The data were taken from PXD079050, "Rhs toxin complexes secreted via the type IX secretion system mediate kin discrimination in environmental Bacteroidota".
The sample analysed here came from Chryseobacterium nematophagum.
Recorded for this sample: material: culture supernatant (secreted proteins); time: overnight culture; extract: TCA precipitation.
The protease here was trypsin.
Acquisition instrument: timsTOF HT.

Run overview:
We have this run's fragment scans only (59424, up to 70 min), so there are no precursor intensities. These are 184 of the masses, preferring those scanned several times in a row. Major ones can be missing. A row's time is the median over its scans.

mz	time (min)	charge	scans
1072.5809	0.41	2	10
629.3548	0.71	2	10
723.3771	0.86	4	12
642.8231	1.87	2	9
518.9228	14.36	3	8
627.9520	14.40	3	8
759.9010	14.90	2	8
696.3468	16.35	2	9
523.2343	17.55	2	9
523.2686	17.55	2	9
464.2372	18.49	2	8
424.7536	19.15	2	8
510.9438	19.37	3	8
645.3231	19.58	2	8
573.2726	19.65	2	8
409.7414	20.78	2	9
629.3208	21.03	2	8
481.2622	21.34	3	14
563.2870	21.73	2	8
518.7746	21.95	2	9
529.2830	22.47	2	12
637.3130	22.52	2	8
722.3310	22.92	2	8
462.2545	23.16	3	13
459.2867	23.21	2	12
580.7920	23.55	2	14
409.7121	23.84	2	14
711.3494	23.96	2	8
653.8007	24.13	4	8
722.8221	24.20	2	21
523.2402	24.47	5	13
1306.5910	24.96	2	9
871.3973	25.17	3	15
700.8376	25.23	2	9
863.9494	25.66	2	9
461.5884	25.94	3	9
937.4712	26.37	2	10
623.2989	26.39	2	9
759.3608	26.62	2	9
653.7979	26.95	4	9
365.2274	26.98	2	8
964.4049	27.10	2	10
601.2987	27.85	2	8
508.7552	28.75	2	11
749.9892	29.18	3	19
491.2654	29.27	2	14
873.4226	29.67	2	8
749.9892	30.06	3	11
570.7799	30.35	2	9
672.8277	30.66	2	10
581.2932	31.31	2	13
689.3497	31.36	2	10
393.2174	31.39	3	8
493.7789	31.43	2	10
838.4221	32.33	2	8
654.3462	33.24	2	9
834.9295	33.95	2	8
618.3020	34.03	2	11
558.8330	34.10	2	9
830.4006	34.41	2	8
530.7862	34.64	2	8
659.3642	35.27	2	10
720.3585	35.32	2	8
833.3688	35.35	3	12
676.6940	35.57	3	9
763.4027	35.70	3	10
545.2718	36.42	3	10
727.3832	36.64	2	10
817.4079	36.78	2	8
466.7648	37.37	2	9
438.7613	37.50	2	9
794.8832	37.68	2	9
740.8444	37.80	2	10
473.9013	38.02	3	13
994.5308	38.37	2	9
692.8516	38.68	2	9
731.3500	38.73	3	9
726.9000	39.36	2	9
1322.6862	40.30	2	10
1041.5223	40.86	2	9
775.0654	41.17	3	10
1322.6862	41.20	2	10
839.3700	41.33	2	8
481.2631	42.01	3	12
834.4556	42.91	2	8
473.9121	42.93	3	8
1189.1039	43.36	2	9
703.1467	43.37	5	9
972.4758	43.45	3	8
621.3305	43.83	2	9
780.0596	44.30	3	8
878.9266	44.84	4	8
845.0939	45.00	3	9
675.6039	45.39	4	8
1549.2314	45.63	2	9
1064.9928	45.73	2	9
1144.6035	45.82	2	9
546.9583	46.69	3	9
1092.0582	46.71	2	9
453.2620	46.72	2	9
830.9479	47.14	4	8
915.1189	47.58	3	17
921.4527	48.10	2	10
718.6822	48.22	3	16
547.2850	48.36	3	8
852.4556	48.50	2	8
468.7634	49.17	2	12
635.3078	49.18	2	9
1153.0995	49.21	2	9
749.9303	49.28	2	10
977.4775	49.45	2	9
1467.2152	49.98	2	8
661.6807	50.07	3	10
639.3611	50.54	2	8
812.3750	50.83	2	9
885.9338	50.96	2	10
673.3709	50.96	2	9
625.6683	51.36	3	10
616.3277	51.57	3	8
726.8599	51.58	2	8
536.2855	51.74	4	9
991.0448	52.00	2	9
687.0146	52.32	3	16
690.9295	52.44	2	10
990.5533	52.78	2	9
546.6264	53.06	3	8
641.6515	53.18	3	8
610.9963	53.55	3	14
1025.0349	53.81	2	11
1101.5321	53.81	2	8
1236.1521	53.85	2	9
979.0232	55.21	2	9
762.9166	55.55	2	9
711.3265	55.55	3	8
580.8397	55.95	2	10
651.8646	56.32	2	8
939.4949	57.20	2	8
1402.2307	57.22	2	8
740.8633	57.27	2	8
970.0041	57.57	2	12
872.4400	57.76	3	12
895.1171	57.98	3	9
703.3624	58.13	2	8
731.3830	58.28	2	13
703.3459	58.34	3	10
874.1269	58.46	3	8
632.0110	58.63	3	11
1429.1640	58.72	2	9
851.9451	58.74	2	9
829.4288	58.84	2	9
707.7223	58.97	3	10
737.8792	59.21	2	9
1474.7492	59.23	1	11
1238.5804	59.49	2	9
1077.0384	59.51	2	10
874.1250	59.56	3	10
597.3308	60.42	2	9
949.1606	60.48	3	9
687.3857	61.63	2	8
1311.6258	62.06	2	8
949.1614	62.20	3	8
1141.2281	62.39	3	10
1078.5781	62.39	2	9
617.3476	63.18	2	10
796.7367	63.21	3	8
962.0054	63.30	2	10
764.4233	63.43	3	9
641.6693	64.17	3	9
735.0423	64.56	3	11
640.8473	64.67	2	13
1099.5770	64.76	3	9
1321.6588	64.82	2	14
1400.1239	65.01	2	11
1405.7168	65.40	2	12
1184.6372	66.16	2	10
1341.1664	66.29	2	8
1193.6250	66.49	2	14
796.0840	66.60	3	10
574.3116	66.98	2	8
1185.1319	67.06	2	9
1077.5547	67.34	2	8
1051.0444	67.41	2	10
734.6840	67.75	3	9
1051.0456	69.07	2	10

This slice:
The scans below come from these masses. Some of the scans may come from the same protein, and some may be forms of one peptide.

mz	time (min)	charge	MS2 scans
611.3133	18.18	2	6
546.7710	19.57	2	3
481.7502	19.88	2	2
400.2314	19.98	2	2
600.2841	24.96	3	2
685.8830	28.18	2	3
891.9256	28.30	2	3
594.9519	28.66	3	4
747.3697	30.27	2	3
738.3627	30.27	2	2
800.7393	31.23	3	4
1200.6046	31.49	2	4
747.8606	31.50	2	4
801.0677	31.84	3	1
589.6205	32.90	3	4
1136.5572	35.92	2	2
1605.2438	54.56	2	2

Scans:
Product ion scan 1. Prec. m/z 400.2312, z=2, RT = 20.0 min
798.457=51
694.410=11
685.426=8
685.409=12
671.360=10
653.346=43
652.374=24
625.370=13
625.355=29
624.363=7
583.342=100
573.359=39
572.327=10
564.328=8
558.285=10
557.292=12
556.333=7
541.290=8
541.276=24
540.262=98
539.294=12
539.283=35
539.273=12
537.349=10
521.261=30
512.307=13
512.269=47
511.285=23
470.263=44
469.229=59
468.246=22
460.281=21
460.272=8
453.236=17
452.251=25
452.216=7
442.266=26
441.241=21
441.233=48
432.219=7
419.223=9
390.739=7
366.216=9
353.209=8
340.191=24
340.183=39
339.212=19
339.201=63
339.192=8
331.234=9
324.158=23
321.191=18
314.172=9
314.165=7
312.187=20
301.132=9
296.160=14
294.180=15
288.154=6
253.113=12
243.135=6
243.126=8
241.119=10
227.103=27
Peptide candidates:
1. PEIEALK [0.95]
Source protein: Tetratricopeptide repeat protein (D1632_17585, A0A3M7L824)
Peak annotations: 331.234 = y3, 460.281 = y4, 573.359 = y5, 227.103 = b2, 340.183 = b3, 469.229 = b4, 540.262 = b5, 653.346 = b6, 442.266 = y4-H2O, 556.333 = y5-NH3, 312.187 = a3, 441.233 = a4, 512.269 = a5, 625.355 = a6, 296.160 = IEA-H2O internal, 314.172 = IEA internal

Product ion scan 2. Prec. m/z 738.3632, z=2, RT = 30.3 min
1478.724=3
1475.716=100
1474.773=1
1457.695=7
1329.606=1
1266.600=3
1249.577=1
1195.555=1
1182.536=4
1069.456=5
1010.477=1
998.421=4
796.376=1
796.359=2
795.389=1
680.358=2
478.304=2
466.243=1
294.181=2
Peptide candidates: not identified

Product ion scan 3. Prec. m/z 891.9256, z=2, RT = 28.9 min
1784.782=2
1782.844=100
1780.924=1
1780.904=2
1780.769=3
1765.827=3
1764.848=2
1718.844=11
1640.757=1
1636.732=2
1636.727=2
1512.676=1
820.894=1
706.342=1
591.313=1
Peptide candidates:
1. AAKDETM(ox)KWDMELAK [0.90]
Source protein: Tetratricopeptide repeat protein (D1632_17585, A0A3M7L824)
Peak annotations: 591.313 = y5, 706.342 = y6, 1512.676 = y12, 1640.757 = y13, 820.894 = y13++, 1636.732 = b14, 1782.844 = precursor

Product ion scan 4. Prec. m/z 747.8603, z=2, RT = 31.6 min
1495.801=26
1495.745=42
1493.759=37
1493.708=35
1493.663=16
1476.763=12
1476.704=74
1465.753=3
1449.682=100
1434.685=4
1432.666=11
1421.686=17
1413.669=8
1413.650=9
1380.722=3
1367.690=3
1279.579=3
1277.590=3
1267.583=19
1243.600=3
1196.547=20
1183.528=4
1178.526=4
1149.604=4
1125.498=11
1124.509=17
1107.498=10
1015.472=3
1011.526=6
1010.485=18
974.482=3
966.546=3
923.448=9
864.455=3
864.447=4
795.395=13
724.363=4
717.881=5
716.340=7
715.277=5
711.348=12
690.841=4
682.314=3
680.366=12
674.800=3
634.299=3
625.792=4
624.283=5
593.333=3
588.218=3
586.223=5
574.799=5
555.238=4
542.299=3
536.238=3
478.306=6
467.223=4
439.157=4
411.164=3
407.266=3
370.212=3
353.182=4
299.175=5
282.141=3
Peptide candidates:
1. QVAAN(deam)SQDSDALFK [0.99]
Source protein: Tetratricopeptide repeat protein (D1632_17585, A0A3M7L824)
Peak annotations: 407.266 = y3, 478.306 = y4, 593.333 = y5, 680.366 = y6, 795.395 = y7, 923.448 = y8, 1010.485 = y9, 1125.498 = y10, 1196.547 = y11, 1267.583 = y12, 634.299 = y12++, 299.175 = b3, 370.212 = b4, 1107.498 = y10-H2O, 1178.526 = y11-H2O, 625.792 = y12-NH3++, 282.141 = b3-NH3, 353.182 = b4-NH3, 467.223 = b5-H2O, 555.238 = b6-NH3, 682.314 = b7-H2O, 1183.528 = b12-H2O

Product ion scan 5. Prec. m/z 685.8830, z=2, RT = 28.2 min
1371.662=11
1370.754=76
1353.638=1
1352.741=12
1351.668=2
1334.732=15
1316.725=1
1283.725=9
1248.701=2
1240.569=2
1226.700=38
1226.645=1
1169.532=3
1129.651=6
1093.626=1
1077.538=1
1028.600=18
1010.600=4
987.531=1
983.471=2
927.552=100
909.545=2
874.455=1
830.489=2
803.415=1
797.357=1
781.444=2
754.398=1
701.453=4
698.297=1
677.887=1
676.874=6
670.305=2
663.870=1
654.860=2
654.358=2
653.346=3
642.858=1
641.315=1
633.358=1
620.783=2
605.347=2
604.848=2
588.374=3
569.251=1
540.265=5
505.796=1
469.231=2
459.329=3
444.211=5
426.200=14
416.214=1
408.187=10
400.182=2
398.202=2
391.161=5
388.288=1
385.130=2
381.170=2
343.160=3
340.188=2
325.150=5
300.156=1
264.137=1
Peptide candidates:
1. SGPTTPEIEALKK [0.99]
Source protein: Tetratricopeptide repeat protein (D1632_17585, A0A3M7L824)
Peak annotations: 388.288 = y3, 459.329 = y4, 588.374 = y5, 701.453 = y6, 830.489 = y7, 927.552 = y8, 1028.600 = y9, 1129.651 = y10, 1226.700 = y11, 1283.725 = y12, 343.160 = b4, 444.211 = b5, 670.305 = b7, 983.471 = b10, 909.545 = y8-H2O, 1010.600 = y9-H2O, 505.796 = y9-H2O++, 604.848 = y11-H2O++, 605.347 = y11-NH3++, 633.358 = y12-H2O++, 325.150 = b4-H2O, 426.200 = b5-H2O, 416.214 = a5, 676.874 = precursor-H2O++, 1370.754 = precursor, 300.156 = PTT internal, 340.188 = PEI internal, 469.231 = PEIE internal, 540.265 = PEIEA internal

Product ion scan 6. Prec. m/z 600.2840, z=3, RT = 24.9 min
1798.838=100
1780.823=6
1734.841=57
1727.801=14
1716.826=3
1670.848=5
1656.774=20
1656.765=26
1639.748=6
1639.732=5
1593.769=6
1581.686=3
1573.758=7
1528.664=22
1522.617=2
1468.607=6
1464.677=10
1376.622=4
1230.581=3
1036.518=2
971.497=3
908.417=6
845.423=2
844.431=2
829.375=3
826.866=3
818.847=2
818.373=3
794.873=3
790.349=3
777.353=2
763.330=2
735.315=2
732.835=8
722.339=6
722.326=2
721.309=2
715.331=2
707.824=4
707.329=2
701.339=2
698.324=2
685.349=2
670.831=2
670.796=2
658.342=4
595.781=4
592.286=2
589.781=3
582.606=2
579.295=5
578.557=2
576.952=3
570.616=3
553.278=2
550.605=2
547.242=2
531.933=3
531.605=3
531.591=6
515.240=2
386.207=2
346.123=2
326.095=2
Relative to scan 3, the neutral mass is about 15.99 Da heavier. Shifted by that mass: that scan's y6 to 722.339, y12 to 1528.664, y13 to 1656.765.
Peptide candidates:
1. AAKDETM(ox)KWDM(ox)ELAK [0.99]
Source protein: Tetratricopeptide repeat protein (D1632_17585, A0A3M7L824)
Peak annotations: 722.339 = y6, 908.417 = y7, 1036.518 = y8, 592.286 = y9++, 707.329 = y11++, 1528.664 = y12, 1656.765 = y13, 1727.801 = y14, 386.207 = b4, 515.240 = b5, 763.330 = b7, 1468.607 = b12, 1581.686 = b13, 826.866 = b14++, 658.342 = y6-CH4SO, 698.324 = y11-H2O++, 1464.677 = y12-CH4SO, 1639.732 = y13-NH3, 1798.838 = precursor, 346.123 = DET internal, 707.824 = y11++ isotope

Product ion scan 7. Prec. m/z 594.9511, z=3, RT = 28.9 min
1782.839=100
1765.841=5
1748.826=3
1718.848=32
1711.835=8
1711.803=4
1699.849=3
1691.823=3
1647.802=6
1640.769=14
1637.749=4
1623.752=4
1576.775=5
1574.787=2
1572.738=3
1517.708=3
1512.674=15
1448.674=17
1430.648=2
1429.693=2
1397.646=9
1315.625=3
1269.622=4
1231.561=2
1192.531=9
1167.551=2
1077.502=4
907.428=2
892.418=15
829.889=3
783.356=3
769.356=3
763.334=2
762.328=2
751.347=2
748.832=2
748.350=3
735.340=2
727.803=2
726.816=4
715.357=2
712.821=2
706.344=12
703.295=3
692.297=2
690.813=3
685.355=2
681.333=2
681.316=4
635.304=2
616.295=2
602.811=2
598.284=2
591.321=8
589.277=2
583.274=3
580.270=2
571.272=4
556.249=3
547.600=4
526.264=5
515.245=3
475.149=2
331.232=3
The same neutral mass as scan 3, in a different charge state and at about the same time. The peaks in common include that scan's y5, y6, y12 and y13.
Peptide candidates:
1. AAKDETM(ox)KWDMELAK [0.99]
Source protein: Tetratricopeptide repeat protein (D1632_17585, A0A3M7L824)
Peak annotations: 331.232 = y3, 591.321 = y5, 706.344 = y6, 892.418 = y7, 1167.551 = y9, 1397.646 = y11, 1512.674 = y12, 1640.769 = y13, 1711.803 = y14, 571.272 = y14+++, 515.245 = b5, 616.295 = b6, 763.334 = b7, 1077.502 = b9, 1192.531 = b10, 726.816 = b12++, 783.356 = b13++, 690.813 = y11-NH3++, 1448.674 = y12-CH4SO, 1576.775 = y13-CH4SO, 1623.752 = y13-NH3, 1647.802 = y14-CH4SO, 598.284 = b6-H2O, 1572.738 = b14-CH4SO, 735.340 = a7, 589.277 = precursor-NH3+++, 1782.839 = precursor

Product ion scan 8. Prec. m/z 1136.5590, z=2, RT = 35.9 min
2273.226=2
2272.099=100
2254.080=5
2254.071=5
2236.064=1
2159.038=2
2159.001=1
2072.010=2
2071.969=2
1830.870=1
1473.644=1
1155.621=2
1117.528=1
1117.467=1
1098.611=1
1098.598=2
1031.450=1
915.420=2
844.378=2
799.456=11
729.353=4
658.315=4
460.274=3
Peptide candidates:
1. ISGGGASQADADSGPTTPEIEALK [0.90]
Source protein: Tetratricopeptide repeat protein (D1632_17585, A0A3M7L824)
Peak annotations: 460.274 = y4, 799.456 = y7, 1098.598 = y10, 1155.621 = y11, 2071.969 = y22, 2159.001 = y23, 658.315 = b8, 729.353 = b9, 844.378 = b10, 915.420 = b11, 1117.467 = b13, 1473.644 = b17, 2272.099 = precursor

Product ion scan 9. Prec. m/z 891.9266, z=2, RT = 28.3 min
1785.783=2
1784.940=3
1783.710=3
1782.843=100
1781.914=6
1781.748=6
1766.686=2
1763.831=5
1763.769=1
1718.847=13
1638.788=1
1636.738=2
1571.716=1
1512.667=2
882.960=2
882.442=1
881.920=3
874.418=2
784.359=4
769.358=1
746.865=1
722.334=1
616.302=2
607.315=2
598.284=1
Peptide candidates:
1. AAKDETMKWDM(ox)ELAK [0.90]
Source protein: Tetratricopeptide repeat protein (D1632_17585, A0A3M7L824)
Peak annotations: 607.315 = y5, 722.334 = y6, 1512.667 = y12, 616.302 = b6, 1636.738 = b14, 598.284 = b6-H2O, 1782.843 = precursor

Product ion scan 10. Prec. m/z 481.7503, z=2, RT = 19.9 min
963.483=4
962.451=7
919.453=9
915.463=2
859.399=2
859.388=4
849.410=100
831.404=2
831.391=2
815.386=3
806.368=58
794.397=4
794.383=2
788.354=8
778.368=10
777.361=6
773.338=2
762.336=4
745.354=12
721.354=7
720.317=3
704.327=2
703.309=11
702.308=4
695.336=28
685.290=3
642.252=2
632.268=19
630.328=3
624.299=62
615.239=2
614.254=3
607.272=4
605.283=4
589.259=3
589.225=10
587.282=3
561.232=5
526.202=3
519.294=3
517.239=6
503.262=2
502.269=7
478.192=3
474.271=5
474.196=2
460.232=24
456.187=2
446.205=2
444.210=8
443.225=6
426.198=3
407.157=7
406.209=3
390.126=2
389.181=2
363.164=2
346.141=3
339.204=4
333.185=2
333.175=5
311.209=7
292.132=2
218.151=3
Peptide candidates:
1. LAT(-h2o)AYQDAK [0.90]
Source protein: Tetratricopeptide repeat protein (D1632_17585, A0A3M7L824)
Peak annotations: 218.151 = y2, 333.175 = y3, 624.299 = y5, 695.336 = y6, 778.368 = y7, 849.410 = y8, 339.204 = b4, 502.269 = b5, 630.328 = b6, 745.354 = b7, 443.225 = y4-H2O, 444.210 = y4-NH3, 607.272 = y5-NH3, 831.404 = y8-H2O, 311.209 = a4, 474.271 = a5, 292.132 = YQ internal, 363.164 = AYQ internal, 389.181 = AT(-h2o)AY internal, 407.157 = YQD internal, 446.205 = T(-h2o)AYQ internal, 478.192 = AYQD internal

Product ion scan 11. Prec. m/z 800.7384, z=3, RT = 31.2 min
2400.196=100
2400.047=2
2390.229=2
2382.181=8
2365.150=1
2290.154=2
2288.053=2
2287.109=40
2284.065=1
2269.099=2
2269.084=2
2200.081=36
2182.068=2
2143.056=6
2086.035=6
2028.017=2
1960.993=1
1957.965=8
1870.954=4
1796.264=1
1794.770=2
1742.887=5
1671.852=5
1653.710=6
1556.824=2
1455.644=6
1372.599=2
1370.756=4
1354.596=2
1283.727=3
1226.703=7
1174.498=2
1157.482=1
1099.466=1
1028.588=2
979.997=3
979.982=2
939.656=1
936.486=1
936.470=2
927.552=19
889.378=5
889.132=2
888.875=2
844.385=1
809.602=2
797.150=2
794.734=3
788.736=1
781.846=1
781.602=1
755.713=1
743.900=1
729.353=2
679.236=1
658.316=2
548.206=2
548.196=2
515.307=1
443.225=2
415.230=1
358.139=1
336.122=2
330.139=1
Compared with scan 8, this peptide measures about 128.09 Da heavier. Shared peaks include scan 8's b8, b9 and b10. Moved by the same mass: scan 8's y7 to 927.552 (y8 here), y10 to 1226.703 (y11 here), y11 to 1283.727 (y12 here), y22 to 2200.081 (y23 here), y23 to 2287.109 (y24 here).
Peptide candidates:
1. ISGGGASQADADSGPTTPEIEALKK [0.99]
Source protein: Tetratricopeptide repeat protein (D1632_17585, A0A3M7L824)
Peak annotations: 927.552 = y8, 1226.703 = y11, 1283.727 = y12, 1370.756 = y13, 1556.824 = y15, 1671.852 = y16, 1742.887 = y17, 1870.954 = y18, 1957.965 = y19, 2086.035 = y21, 2143.056 = y22, 2200.081 = y23, 2287.109 = y24, 443.225 = b6, 658.316 = b8, 729.353 = b9, 844.385 = b10, 1174.498 = b14, 1372.599 = b16, 2182.068 = y23-H2O, 2269.099 = y24-H2O, 1099.466 = b13-H2O, 1157.482 = b14-NH3, 1354.596 = b16-H2O, 1455.644 = b17-H2O, 415.230 = a6, 794.734 = precursor-H2O+++, 2400.196 = precursor

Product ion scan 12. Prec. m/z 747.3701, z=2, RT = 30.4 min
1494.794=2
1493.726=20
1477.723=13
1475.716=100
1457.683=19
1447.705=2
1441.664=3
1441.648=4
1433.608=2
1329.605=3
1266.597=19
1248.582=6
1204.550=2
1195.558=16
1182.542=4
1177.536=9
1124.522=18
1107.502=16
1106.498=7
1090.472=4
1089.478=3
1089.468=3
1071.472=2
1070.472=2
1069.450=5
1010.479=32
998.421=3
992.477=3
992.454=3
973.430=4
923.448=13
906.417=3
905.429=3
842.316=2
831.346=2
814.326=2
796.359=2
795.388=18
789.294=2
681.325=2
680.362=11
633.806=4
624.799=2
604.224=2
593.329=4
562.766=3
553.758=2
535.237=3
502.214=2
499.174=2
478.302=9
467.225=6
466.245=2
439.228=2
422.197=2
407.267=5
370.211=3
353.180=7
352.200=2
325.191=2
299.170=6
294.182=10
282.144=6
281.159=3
Compared with scan 4, this peptide measures about 0.98 Da lighter. Shared peaks include scan 4's b4, y3, y4, y5, y6, y7, y8 and y9. Shifted by that mass, divided by the ion's charge: that scan's y10 to 1124.522, y11 to 1195.558, y12 to 1266.597, y12++ to 633.806.
Peptide candidates:
1. QVAANSQDSDALFK [0.99]
Source protein: Tetratricopeptide repeat protein (D1632_17585, A0A3M7L824)
Peak annotations: 294.182 = y2, 407.267 = y3, 478.302 = y4, 593.329 = y5, 680.362 = y6, 795.388 = y7, 923.448 = y8, 1010.479 = y9, 1124.522 = y10, 562.766 = y10++, 1195.558 = y11, 1266.597 = y12, 633.806 = y12++, 299.170 = b3, 370.211 = b4, 905.429 = y8-H2O, 906.417 = y8-NH3, 992.477 = y9-H2O, 1107.502 = y10-NH3, 553.758 = y10-H2O++, 1248.582 = y12-H2O, 624.799 = y12-H2O++, 281.159 = b3-H2O, 282.144 = b3-NH3, 352.200 = b4-H2O, 353.180 = b4-NH3, 466.245 = b5-H2O, 467.225 = b5-NH3, 796.359 = b8-H2O, 998.421 = b10-H2O, 1069.450 = b11-H2O, 1182.542 = b12-H2O, 1329.605 = b13-H2O, 1493.726 = precursor

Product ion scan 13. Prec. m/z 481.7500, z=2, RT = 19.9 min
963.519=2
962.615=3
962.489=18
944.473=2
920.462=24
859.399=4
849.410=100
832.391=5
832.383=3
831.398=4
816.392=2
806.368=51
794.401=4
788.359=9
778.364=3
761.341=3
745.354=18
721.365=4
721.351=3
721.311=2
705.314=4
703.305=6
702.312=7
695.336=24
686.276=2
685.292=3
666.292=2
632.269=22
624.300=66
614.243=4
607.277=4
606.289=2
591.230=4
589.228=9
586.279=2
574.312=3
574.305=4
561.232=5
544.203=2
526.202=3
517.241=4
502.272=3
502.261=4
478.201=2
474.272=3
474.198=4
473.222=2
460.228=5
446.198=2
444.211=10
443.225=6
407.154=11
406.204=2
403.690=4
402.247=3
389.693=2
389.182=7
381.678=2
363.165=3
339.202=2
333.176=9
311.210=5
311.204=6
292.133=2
The same precursor as scan 10 and at about the same time. Recurring here: that scan's b4, b5, b7, y3, y5, y6, y7 and y8.
Peptide candidates:
1. LAT(-h2o)AYQDAK [0.90]
Source protein: Tetratricopeptide repeat protein (D1632_17585, A0A3M7L824)
Peak annotations: 333.176 = y3, 624.300 = y5, 695.336 = y6, 778.364 = y7, 389.693 = y7++, 849.410 = y8, 339.202 = b4, 502.261 = b5, 745.354 = b7, 816.392 = b8, 443.225 = y4-H2O, 444.211 = y4-NH3, 606.289 = y5-H2O, 607.277 = y5-NH3, 761.341 = y7-NH3, 831.398 = y8-H2O, 832.383 = y8-NH3, 311.210 = a4, 474.272 = a5, 962.489 = precursor, 363.165 = AYQ internal, 389.182 = AT(-h2o)AY internal, 407.154 = YQD internal

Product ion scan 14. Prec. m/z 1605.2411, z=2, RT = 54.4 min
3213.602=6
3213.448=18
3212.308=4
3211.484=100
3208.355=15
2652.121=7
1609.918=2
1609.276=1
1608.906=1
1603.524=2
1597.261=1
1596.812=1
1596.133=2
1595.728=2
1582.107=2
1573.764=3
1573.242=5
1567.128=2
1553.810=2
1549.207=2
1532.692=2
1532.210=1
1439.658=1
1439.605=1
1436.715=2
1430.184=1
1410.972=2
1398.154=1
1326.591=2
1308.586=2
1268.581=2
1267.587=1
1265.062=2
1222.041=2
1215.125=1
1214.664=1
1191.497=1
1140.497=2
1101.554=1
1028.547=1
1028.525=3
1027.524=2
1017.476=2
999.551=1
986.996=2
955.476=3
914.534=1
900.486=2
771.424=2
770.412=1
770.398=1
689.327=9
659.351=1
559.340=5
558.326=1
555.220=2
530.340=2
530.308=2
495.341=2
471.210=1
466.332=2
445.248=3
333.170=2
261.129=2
Peptide candidates:
1. M(ox)IALLPDWAPGYYSQGYSYQ(deam)QAGNNDAAK [0.40]
2. M(ox)IALLPDWAPGYYSQGYSYQQ(deam)AGNNDAAK [0.35]
3. M(ox)IALLPDWAPGYYSQ(deam)GYSYQQAGNNDAAK [0.05]
Too few site-determining ions to place the modification firmly.
Source protein: Tetratricopeptide repeat protein (D1632_17585, A0A3M7L824), if the peptide is right
Peak annotations (first sequence): 689.327 = y7, 1017.476 = y10, 2652.121 = y24, 1326.591 = y24++, 1439.658 = y26++, 261.129 = b2, 445.248 = b4, 558.326 = b5, 770.412 = b7, 1027.524 = b9, 530.340 = a5, 1573.242 = precursor-CH4SO++

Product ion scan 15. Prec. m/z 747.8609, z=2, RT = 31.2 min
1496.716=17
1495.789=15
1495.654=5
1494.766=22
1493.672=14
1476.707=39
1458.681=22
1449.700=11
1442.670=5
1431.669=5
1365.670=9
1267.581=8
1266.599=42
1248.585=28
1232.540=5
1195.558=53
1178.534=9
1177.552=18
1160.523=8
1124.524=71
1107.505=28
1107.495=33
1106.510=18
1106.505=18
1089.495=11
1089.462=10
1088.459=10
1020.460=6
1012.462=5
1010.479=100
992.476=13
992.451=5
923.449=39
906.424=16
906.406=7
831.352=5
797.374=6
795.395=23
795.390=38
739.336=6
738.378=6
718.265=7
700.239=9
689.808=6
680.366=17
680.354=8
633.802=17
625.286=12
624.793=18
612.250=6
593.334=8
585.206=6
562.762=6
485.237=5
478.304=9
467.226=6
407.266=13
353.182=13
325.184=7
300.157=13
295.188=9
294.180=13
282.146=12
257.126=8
The same precursor as scan 4 and at about the same time. A modification may sit on another residue here, which would move the fragments between the two sites. Shared peaks include scan 4's y3, y4, y5, y6, y7, y8 and y9.
Peptide candidates:
1. Q(deam)VAANSQDSDALFK [0.99]
Source protein: Tetratricopeptide repeat protein (D1632_17585, A0A3M7L824)
Peak annotations: 294.180 = y2, 407.266 = y3, 478.304 = y4, 593.334 = y5, 680.366 = y6, 795.390 = y7, 923.449 = y8, 1010.479 = y9, 1124.524 = y10, 562.762 = y10++, 1195.558 = y11, 1266.599 = y12, 633.802 = y12++, 1365.670 = y13, 300.157 = b3, 485.237 = b5, 1088.459 = b11, 906.424 = y8-NH3, 992.476 = y9-H2O, 1106.510 = y10-H2O, 1107.495 = y10-NH3, 1177.552 = y11-H2O, 1178.534 = y11-NH3, 1248.585 = y12-H2O, 624.793 = y12-H2O++, 625.286 = y12-NH3++, 282.146 = b3-H2O, 353.182 = b4-H2O, 467.226 = b5-H2O, 257.126 = AAN internal, 1089.462 = b11 isotope

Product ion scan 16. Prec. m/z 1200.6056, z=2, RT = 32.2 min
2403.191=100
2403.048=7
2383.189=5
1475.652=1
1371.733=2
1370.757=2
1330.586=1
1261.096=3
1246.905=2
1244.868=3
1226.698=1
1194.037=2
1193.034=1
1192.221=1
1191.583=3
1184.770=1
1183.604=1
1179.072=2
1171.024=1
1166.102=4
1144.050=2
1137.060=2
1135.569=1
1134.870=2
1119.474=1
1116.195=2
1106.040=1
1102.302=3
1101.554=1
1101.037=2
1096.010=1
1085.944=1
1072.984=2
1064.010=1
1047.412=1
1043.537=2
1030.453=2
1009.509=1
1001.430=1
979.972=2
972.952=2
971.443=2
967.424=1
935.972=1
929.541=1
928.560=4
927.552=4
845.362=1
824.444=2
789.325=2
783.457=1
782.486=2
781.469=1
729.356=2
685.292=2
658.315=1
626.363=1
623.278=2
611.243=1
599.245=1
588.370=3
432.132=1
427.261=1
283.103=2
The same neutral mass as scan 11, at another charge. The peaks in common include that scan's b8, b9, y8, y11 and y13.
Peptide candidates:
1. ISGGGASQADADSGPTTPEIEALKK [0.90]
Source protein: Tetratricopeptide repeat protein (D1632_17585, A0A3M7L824)
Peak annotations: 588.370 = y5, 927.552 = y8, 1226.698 = y11, 1370.757 = y13, 935.972 = y18++, 1043.537 = y21++, 1144.050 = y24++, 658.315 = b8, 729.356 = b9, 1030.453 = b12, 1191.583 = precursor-H2O++, 928.560 = y8 isotope

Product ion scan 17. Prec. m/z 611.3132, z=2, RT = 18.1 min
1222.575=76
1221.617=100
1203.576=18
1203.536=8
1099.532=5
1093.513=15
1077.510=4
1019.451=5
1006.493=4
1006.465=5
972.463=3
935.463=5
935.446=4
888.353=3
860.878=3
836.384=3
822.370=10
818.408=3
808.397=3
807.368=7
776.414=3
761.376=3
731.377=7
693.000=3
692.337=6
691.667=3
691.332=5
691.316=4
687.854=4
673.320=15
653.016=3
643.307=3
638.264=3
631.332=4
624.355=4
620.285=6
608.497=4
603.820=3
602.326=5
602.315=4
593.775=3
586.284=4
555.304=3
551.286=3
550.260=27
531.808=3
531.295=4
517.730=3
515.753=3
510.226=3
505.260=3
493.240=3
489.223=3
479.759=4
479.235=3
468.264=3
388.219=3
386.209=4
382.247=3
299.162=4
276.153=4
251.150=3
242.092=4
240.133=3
Peptide candidates:
1. KSALMAESQQ(deam)K [0.90]
Source protein: Tetratricopeptide repeat protein (D1632_17585, A0A3M7L824)
Peak annotations: 276.153 = y2, 620.285 = y5, 691.332 = y6, 822.370 = y7, 935.446 = y8, 1006.493 = y9, 1093.513 = y10, 531.295 = b5, 602.326 = b6, 731.377 = b7, 818.408 = b8, 673.320 = y6-H2O, 382.247 = b4-H2O, 602.315 = precursor-H2O++, 1221.617 = precursor

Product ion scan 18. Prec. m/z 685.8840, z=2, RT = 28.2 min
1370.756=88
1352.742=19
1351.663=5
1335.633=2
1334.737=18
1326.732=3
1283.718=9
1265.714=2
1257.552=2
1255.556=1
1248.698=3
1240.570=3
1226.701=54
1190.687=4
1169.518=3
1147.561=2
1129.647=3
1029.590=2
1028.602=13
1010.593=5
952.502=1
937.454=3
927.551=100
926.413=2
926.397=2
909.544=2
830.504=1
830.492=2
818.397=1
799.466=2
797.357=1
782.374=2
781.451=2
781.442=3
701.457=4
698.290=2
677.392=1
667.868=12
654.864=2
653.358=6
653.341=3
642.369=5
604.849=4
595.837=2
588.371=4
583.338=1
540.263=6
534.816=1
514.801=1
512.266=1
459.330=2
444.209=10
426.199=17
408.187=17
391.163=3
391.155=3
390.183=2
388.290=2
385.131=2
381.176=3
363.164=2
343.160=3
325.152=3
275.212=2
Same precursor as scan 5 and at about the same time. Shared peaks include scan 5's y5, y6, y7, y8, y9, y10, y11 and y12.
Peptide candidates:
1. SGPTTPEIEALKK [0.99]
Source protein: Tetratricopeptide repeat protein (D1632_17585, A0A3M7L824)
Peak annotations: 275.212 = y2, 388.290 = y3, 459.330 = y4, 588.371 = y5, 701.457 = y6, 830.504 = y7, 927.551 = y8, 1028.602 = y9, 514.801 = y9++, 1129.647 = y10, 1226.701 = y11, 1283.718 = y12, 642.369 = y12++, 343.160 = b4, 444.209 = b5, 909.544 = y8-H2O, 1010.593 = y9-H2O, 604.849 = y11-H2O++, 1265.714 = y12-H2O, 325.152 = b4-H2O, 426.199 = b5-H2O, 1370.756 = precursor, 540.263 = PEIEA internal

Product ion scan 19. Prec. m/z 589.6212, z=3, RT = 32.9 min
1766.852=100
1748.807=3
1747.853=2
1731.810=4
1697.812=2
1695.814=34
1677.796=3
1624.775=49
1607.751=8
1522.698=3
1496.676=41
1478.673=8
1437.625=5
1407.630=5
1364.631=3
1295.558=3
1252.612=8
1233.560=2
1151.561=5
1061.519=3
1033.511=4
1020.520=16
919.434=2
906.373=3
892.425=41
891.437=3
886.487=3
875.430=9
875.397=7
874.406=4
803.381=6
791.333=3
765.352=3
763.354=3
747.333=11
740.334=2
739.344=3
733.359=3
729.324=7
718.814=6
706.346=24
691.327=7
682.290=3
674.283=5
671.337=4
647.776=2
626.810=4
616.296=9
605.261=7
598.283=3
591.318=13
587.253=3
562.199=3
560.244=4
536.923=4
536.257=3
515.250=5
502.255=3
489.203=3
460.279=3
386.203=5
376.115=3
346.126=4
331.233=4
Relative to scan 7, the neutral mass is about 15.99 Da lighter. Recurring here: scan 7's b5, b6, y3, y5, y6 and y7. Shifted by that mass, divided by the ion's charge: scan 7's b7 to 747.333, b9 to 1061.519, b12++ to 718.814, y9 to 1151.561, y12 to 1496.676.
Peptide candidates:
1. AAKDETMKWDMELAK [0.99]
Source protein: Tetratricopeptide repeat protein (D1632_17585, A0A3M7L824)
Peak annotations: 331.233 = y3, 460.279 = y4, 591.318 = y5, 706.346 = y6, 892.425 = y7, 1020.520 = y8, 1151.561 = y9, 1252.612 = y10, 626.810 = y10++, 691.327 = y11++, 1496.676 = y12, 1624.775 = y13, 1695.814 = y14, 386.203 = b4, 515.250 = b5, 616.296 = b6, 747.333 = b7, 875.430 = b8, 1061.519 = b9, 718.814 = b12++, 874.406 = y7-H2O, 875.397 = y7-NH3, 502.255 = y8-NH3++, 1364.631 = y11-NH3, 1478.673 = y12-H2O, 740.334 = y12-NH3++, 1607.751 = y13-NH3, 1677.796 = y14-H2O, 598.283 = b6-H2O, 729.324 = b7-H2O, 1033.511 = a9, 1766.852 = precursor, 346.126 = DET internal, 376.115 = DME internal, 489.203 = DMEL internal, 562.199 = WDME internal

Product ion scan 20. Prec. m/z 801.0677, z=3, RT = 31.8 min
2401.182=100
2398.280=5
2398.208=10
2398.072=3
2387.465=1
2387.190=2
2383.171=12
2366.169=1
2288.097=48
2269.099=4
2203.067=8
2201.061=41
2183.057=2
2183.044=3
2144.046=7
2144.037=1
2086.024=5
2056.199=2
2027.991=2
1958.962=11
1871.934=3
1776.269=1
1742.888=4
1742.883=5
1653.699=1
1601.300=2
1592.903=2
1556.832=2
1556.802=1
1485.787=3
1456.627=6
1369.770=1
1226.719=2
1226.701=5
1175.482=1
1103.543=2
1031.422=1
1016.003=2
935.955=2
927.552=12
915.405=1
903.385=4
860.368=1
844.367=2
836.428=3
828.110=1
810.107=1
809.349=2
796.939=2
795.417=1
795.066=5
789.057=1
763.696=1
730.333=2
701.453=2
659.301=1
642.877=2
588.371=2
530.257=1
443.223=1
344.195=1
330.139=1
Relative to scan 16, the neutral mass is about 0.98 Da heavier. Recurring here: that scan's y5, y8 and y11. Shifted by that mass: scan 16's b8 to 659.301, b9 to 730.333, b12 to 1031.422.
Peptide candidates:
1. ISGGGASQ(deam)ADADSGPTTPEIEALKK [0.98]
Source protein: Tetratricopeptide repeat protein (D1632_17585, A0A3M7L824)
Peak annotations: 588.371 = y5, 701.453 = y6, 927.552 = y8, 1226.701 = y11, 1485.787 = y14, 1556.802 = y15, 836.428 = y16++, 1742.883 = y17, 1871.934 = y18, 1958.962 = y19, 2144.037 = y22, 2201.061 = y23, 2288.097 = y24, 443.223 = b6, 530.257 = b7, 659.301 = b8, 730.333 = b9, 1031.422 = b12, 1175.482 = b14, 2183.044 = y23-H2O, 1456.627 = b17-H2O, 795.066 = precursor-H2O+++, 2401.182 = precursor

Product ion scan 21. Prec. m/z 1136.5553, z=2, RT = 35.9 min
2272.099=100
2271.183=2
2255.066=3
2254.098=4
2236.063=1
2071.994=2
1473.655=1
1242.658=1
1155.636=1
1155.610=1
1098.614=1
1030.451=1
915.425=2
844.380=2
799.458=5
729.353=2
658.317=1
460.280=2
The same precursor as scan 8 and at about the same time. Recurring here: scan 8's b10, b11, b17, y4, y7, y10, y11 and y22.
Peptide candidates:
1. ISGGGASQADADSGPTTPEIEALK [0.90]
Source protein: Tetratricopeptide repeat protein (D1632_17585, A0A3M7L824)
Peak annotations: 460.280 = y4, 799.458 = y7, 1098.614 = y10, 1155.636 = y11, 1242.658 = y12, 2071.994 = y22, 658.317 = b8, 729.353 = b9, 844.380 = b10, 915.425 = b11, 1030.451 = b12, 1473.655 = b17, 2272.099 = precursor

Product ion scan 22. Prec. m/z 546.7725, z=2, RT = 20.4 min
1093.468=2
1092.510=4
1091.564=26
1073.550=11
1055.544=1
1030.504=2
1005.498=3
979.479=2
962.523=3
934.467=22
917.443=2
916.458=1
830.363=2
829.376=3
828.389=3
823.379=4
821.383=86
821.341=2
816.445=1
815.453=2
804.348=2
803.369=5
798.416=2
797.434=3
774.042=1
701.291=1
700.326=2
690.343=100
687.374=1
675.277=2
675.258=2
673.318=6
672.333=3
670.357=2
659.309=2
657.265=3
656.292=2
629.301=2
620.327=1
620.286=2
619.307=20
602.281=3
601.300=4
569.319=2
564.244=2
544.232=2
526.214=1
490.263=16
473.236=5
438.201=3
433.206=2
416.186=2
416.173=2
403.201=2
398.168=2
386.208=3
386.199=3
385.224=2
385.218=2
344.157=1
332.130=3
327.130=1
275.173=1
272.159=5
Peptide candidates:
1. SALMAESQQK [0.99]
Source protein: Tetratricopeptide repeat protein (D1632_17585, A0A3M7L824)
Peak annotations: 275.173 = y2, 490.263 = y4, 619.307 = y5, 690.343 = y6, 821.383 = y7, 934.467 = y8, 1005.498 = y9, 272.159 = b3, 403.201 = b4, 385.218 = y3-H2O, 386.199 = y3-NH3, 473.236 = y4-NH3, 601.300 = y5-H2O, 602.281 = y5-NH3, 672.333 = y6-H2O, 673.318 = y6-NH3, 803.369 = y7-H2O, 804.348 = y7-NH3, 916.458 = y8-H2O, 917.443 = y8-NH3, 332.130 = MAE internal, 344.157 = SQQ internal

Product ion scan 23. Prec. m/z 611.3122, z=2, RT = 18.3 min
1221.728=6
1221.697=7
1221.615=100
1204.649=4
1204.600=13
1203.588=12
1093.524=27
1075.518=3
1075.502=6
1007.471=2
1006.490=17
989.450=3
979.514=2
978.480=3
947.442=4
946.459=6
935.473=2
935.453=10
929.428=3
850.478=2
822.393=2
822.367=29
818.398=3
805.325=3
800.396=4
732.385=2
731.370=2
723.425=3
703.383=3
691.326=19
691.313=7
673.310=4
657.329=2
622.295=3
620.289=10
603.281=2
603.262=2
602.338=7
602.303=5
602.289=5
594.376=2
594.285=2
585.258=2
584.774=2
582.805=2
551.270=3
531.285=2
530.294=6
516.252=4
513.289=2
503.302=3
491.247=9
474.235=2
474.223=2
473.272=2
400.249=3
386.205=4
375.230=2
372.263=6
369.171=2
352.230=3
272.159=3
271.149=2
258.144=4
Same precursor as scan 17 and at about the same time. A modification may sit on another residue here, which would move the fragments between the two sites. The peaks in common include scan 17's b7, b8, y5, y6, y7, y8, y9 and y10.
Peptide candidates:
1. KSALMAESQ(deam)QK [0.60]
2. KSALMAESQQ(deam)K [0.35]
Too few site-determining ions to place the modification firmly.
Source protein: Tetratricopeptide repeat protein (D1632_17585, A0A3M7L824)
Peak annotations (first sequence): 491.247 = y4, 620.289 = y5, 691.326 = y6, 822.367 = y7, 935.453 = y8, 1006.490 = y9, 1093.524 = y10, 400.249 = b4, 602.338 = b6, 731.370 = b7, 818.398 = b8, 947.442 = b9, 474.223 = b9++, 1075.502 = b10, 258.144 = y2-NH3, 386.205 = y3-H2O, 602.289 = y5-H2O, 603.262 = y5-NH3, 673.310 = y6-H2O, 805.325 = y7-NH3, 989.450 = y9-NH3, 513.289 = b5-H2O, 800.396 = b8-H2O, 929.428 = b9-H2O, 372.263 = a4, 703.383 = a7, 602.303 = precursor-H2O++, 1221.615 = precursor, 272.159 = SAL internal

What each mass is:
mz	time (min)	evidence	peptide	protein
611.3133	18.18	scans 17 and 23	KSALMAESQQ(deam)K	Tetratricopeptide repeat protein (A0A3M7L824)
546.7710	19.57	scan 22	SALMAESQQK	Tetratricopeptide repeat protein (A0A3M7L824)
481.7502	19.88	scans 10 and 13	LAT(-h2o)AYQDAK	Tetratricopeptide repeat protein (A0A3M7L824)
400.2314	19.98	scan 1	PEIEALK	Tetratricopeptide repeat protein (A0A3M7L824)
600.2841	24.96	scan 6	AAKDETM(ox)KWDM(ox)ELAK	Tetratricopeptide repeat protein (A0A3M7L824)
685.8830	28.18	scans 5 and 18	SGPTTPEIEALKK	Tetratricopeptide repeat protein (A0A3M7L824)
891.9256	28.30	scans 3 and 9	AAKDETM(ox)KWDMELAK	Tetratricopeptide repeat protein (A0A3M7L824)
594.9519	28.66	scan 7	AAKDETM(ox)KWDMELAK	Tetratricopeptide repeat protein (A0A3M7L824)
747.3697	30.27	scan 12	QVAANSQDSDALFK	Tetratricopeptide repeat protein (A0A3M7L824)
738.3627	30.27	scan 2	not assigned	-
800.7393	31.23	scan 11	ISGGGASQADADSGPTTPEIEALKK	Tetratricopeptide repeat protein (A0A3M7L824)
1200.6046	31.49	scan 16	ISGGGASQADADSGPTTPEIEALKK	Tetratricopeptide repeat protein (A0A3M7L824)
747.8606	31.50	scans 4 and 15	QVAAN(deam)SQDSDALFK	Tetratricopeptide repeat protein (A0A3M7L824)
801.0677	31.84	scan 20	ISGGGASQ(deam)ADADSGPTTPEIEALKK	Tetratricopeptide repeat protein (A0A3M7L824)
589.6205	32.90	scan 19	AAKDETMKWDMELAK	Tetratricopeptide repeat protein (A0A3M7L824)
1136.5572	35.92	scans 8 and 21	ISGGGASQADADSGPTTPEIEALK	Tetratricopeptide repeat protein (A0A3M7L824)
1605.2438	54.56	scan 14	M(ox)IALLPDWAPGYYSQGYSYQ(deam)QAGNNDAAK (only a guess)	Tetratricopeptide repeat protein (A0A3M7L824), if the peptide is right

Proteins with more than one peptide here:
- Scans 1, 3, 4, 5, 6, 7, 8, 9, 10, 11, 12, 13, 15, 16, 17, 18, 19, 20, 21, 22 and 23: 9 peptides of Tetratricopeptide repeat protein (D1632_17585, A0A3M7L824). These scans cover residues 364-374 and 380-442 of its 549 residues. Scan 14 may belong here too.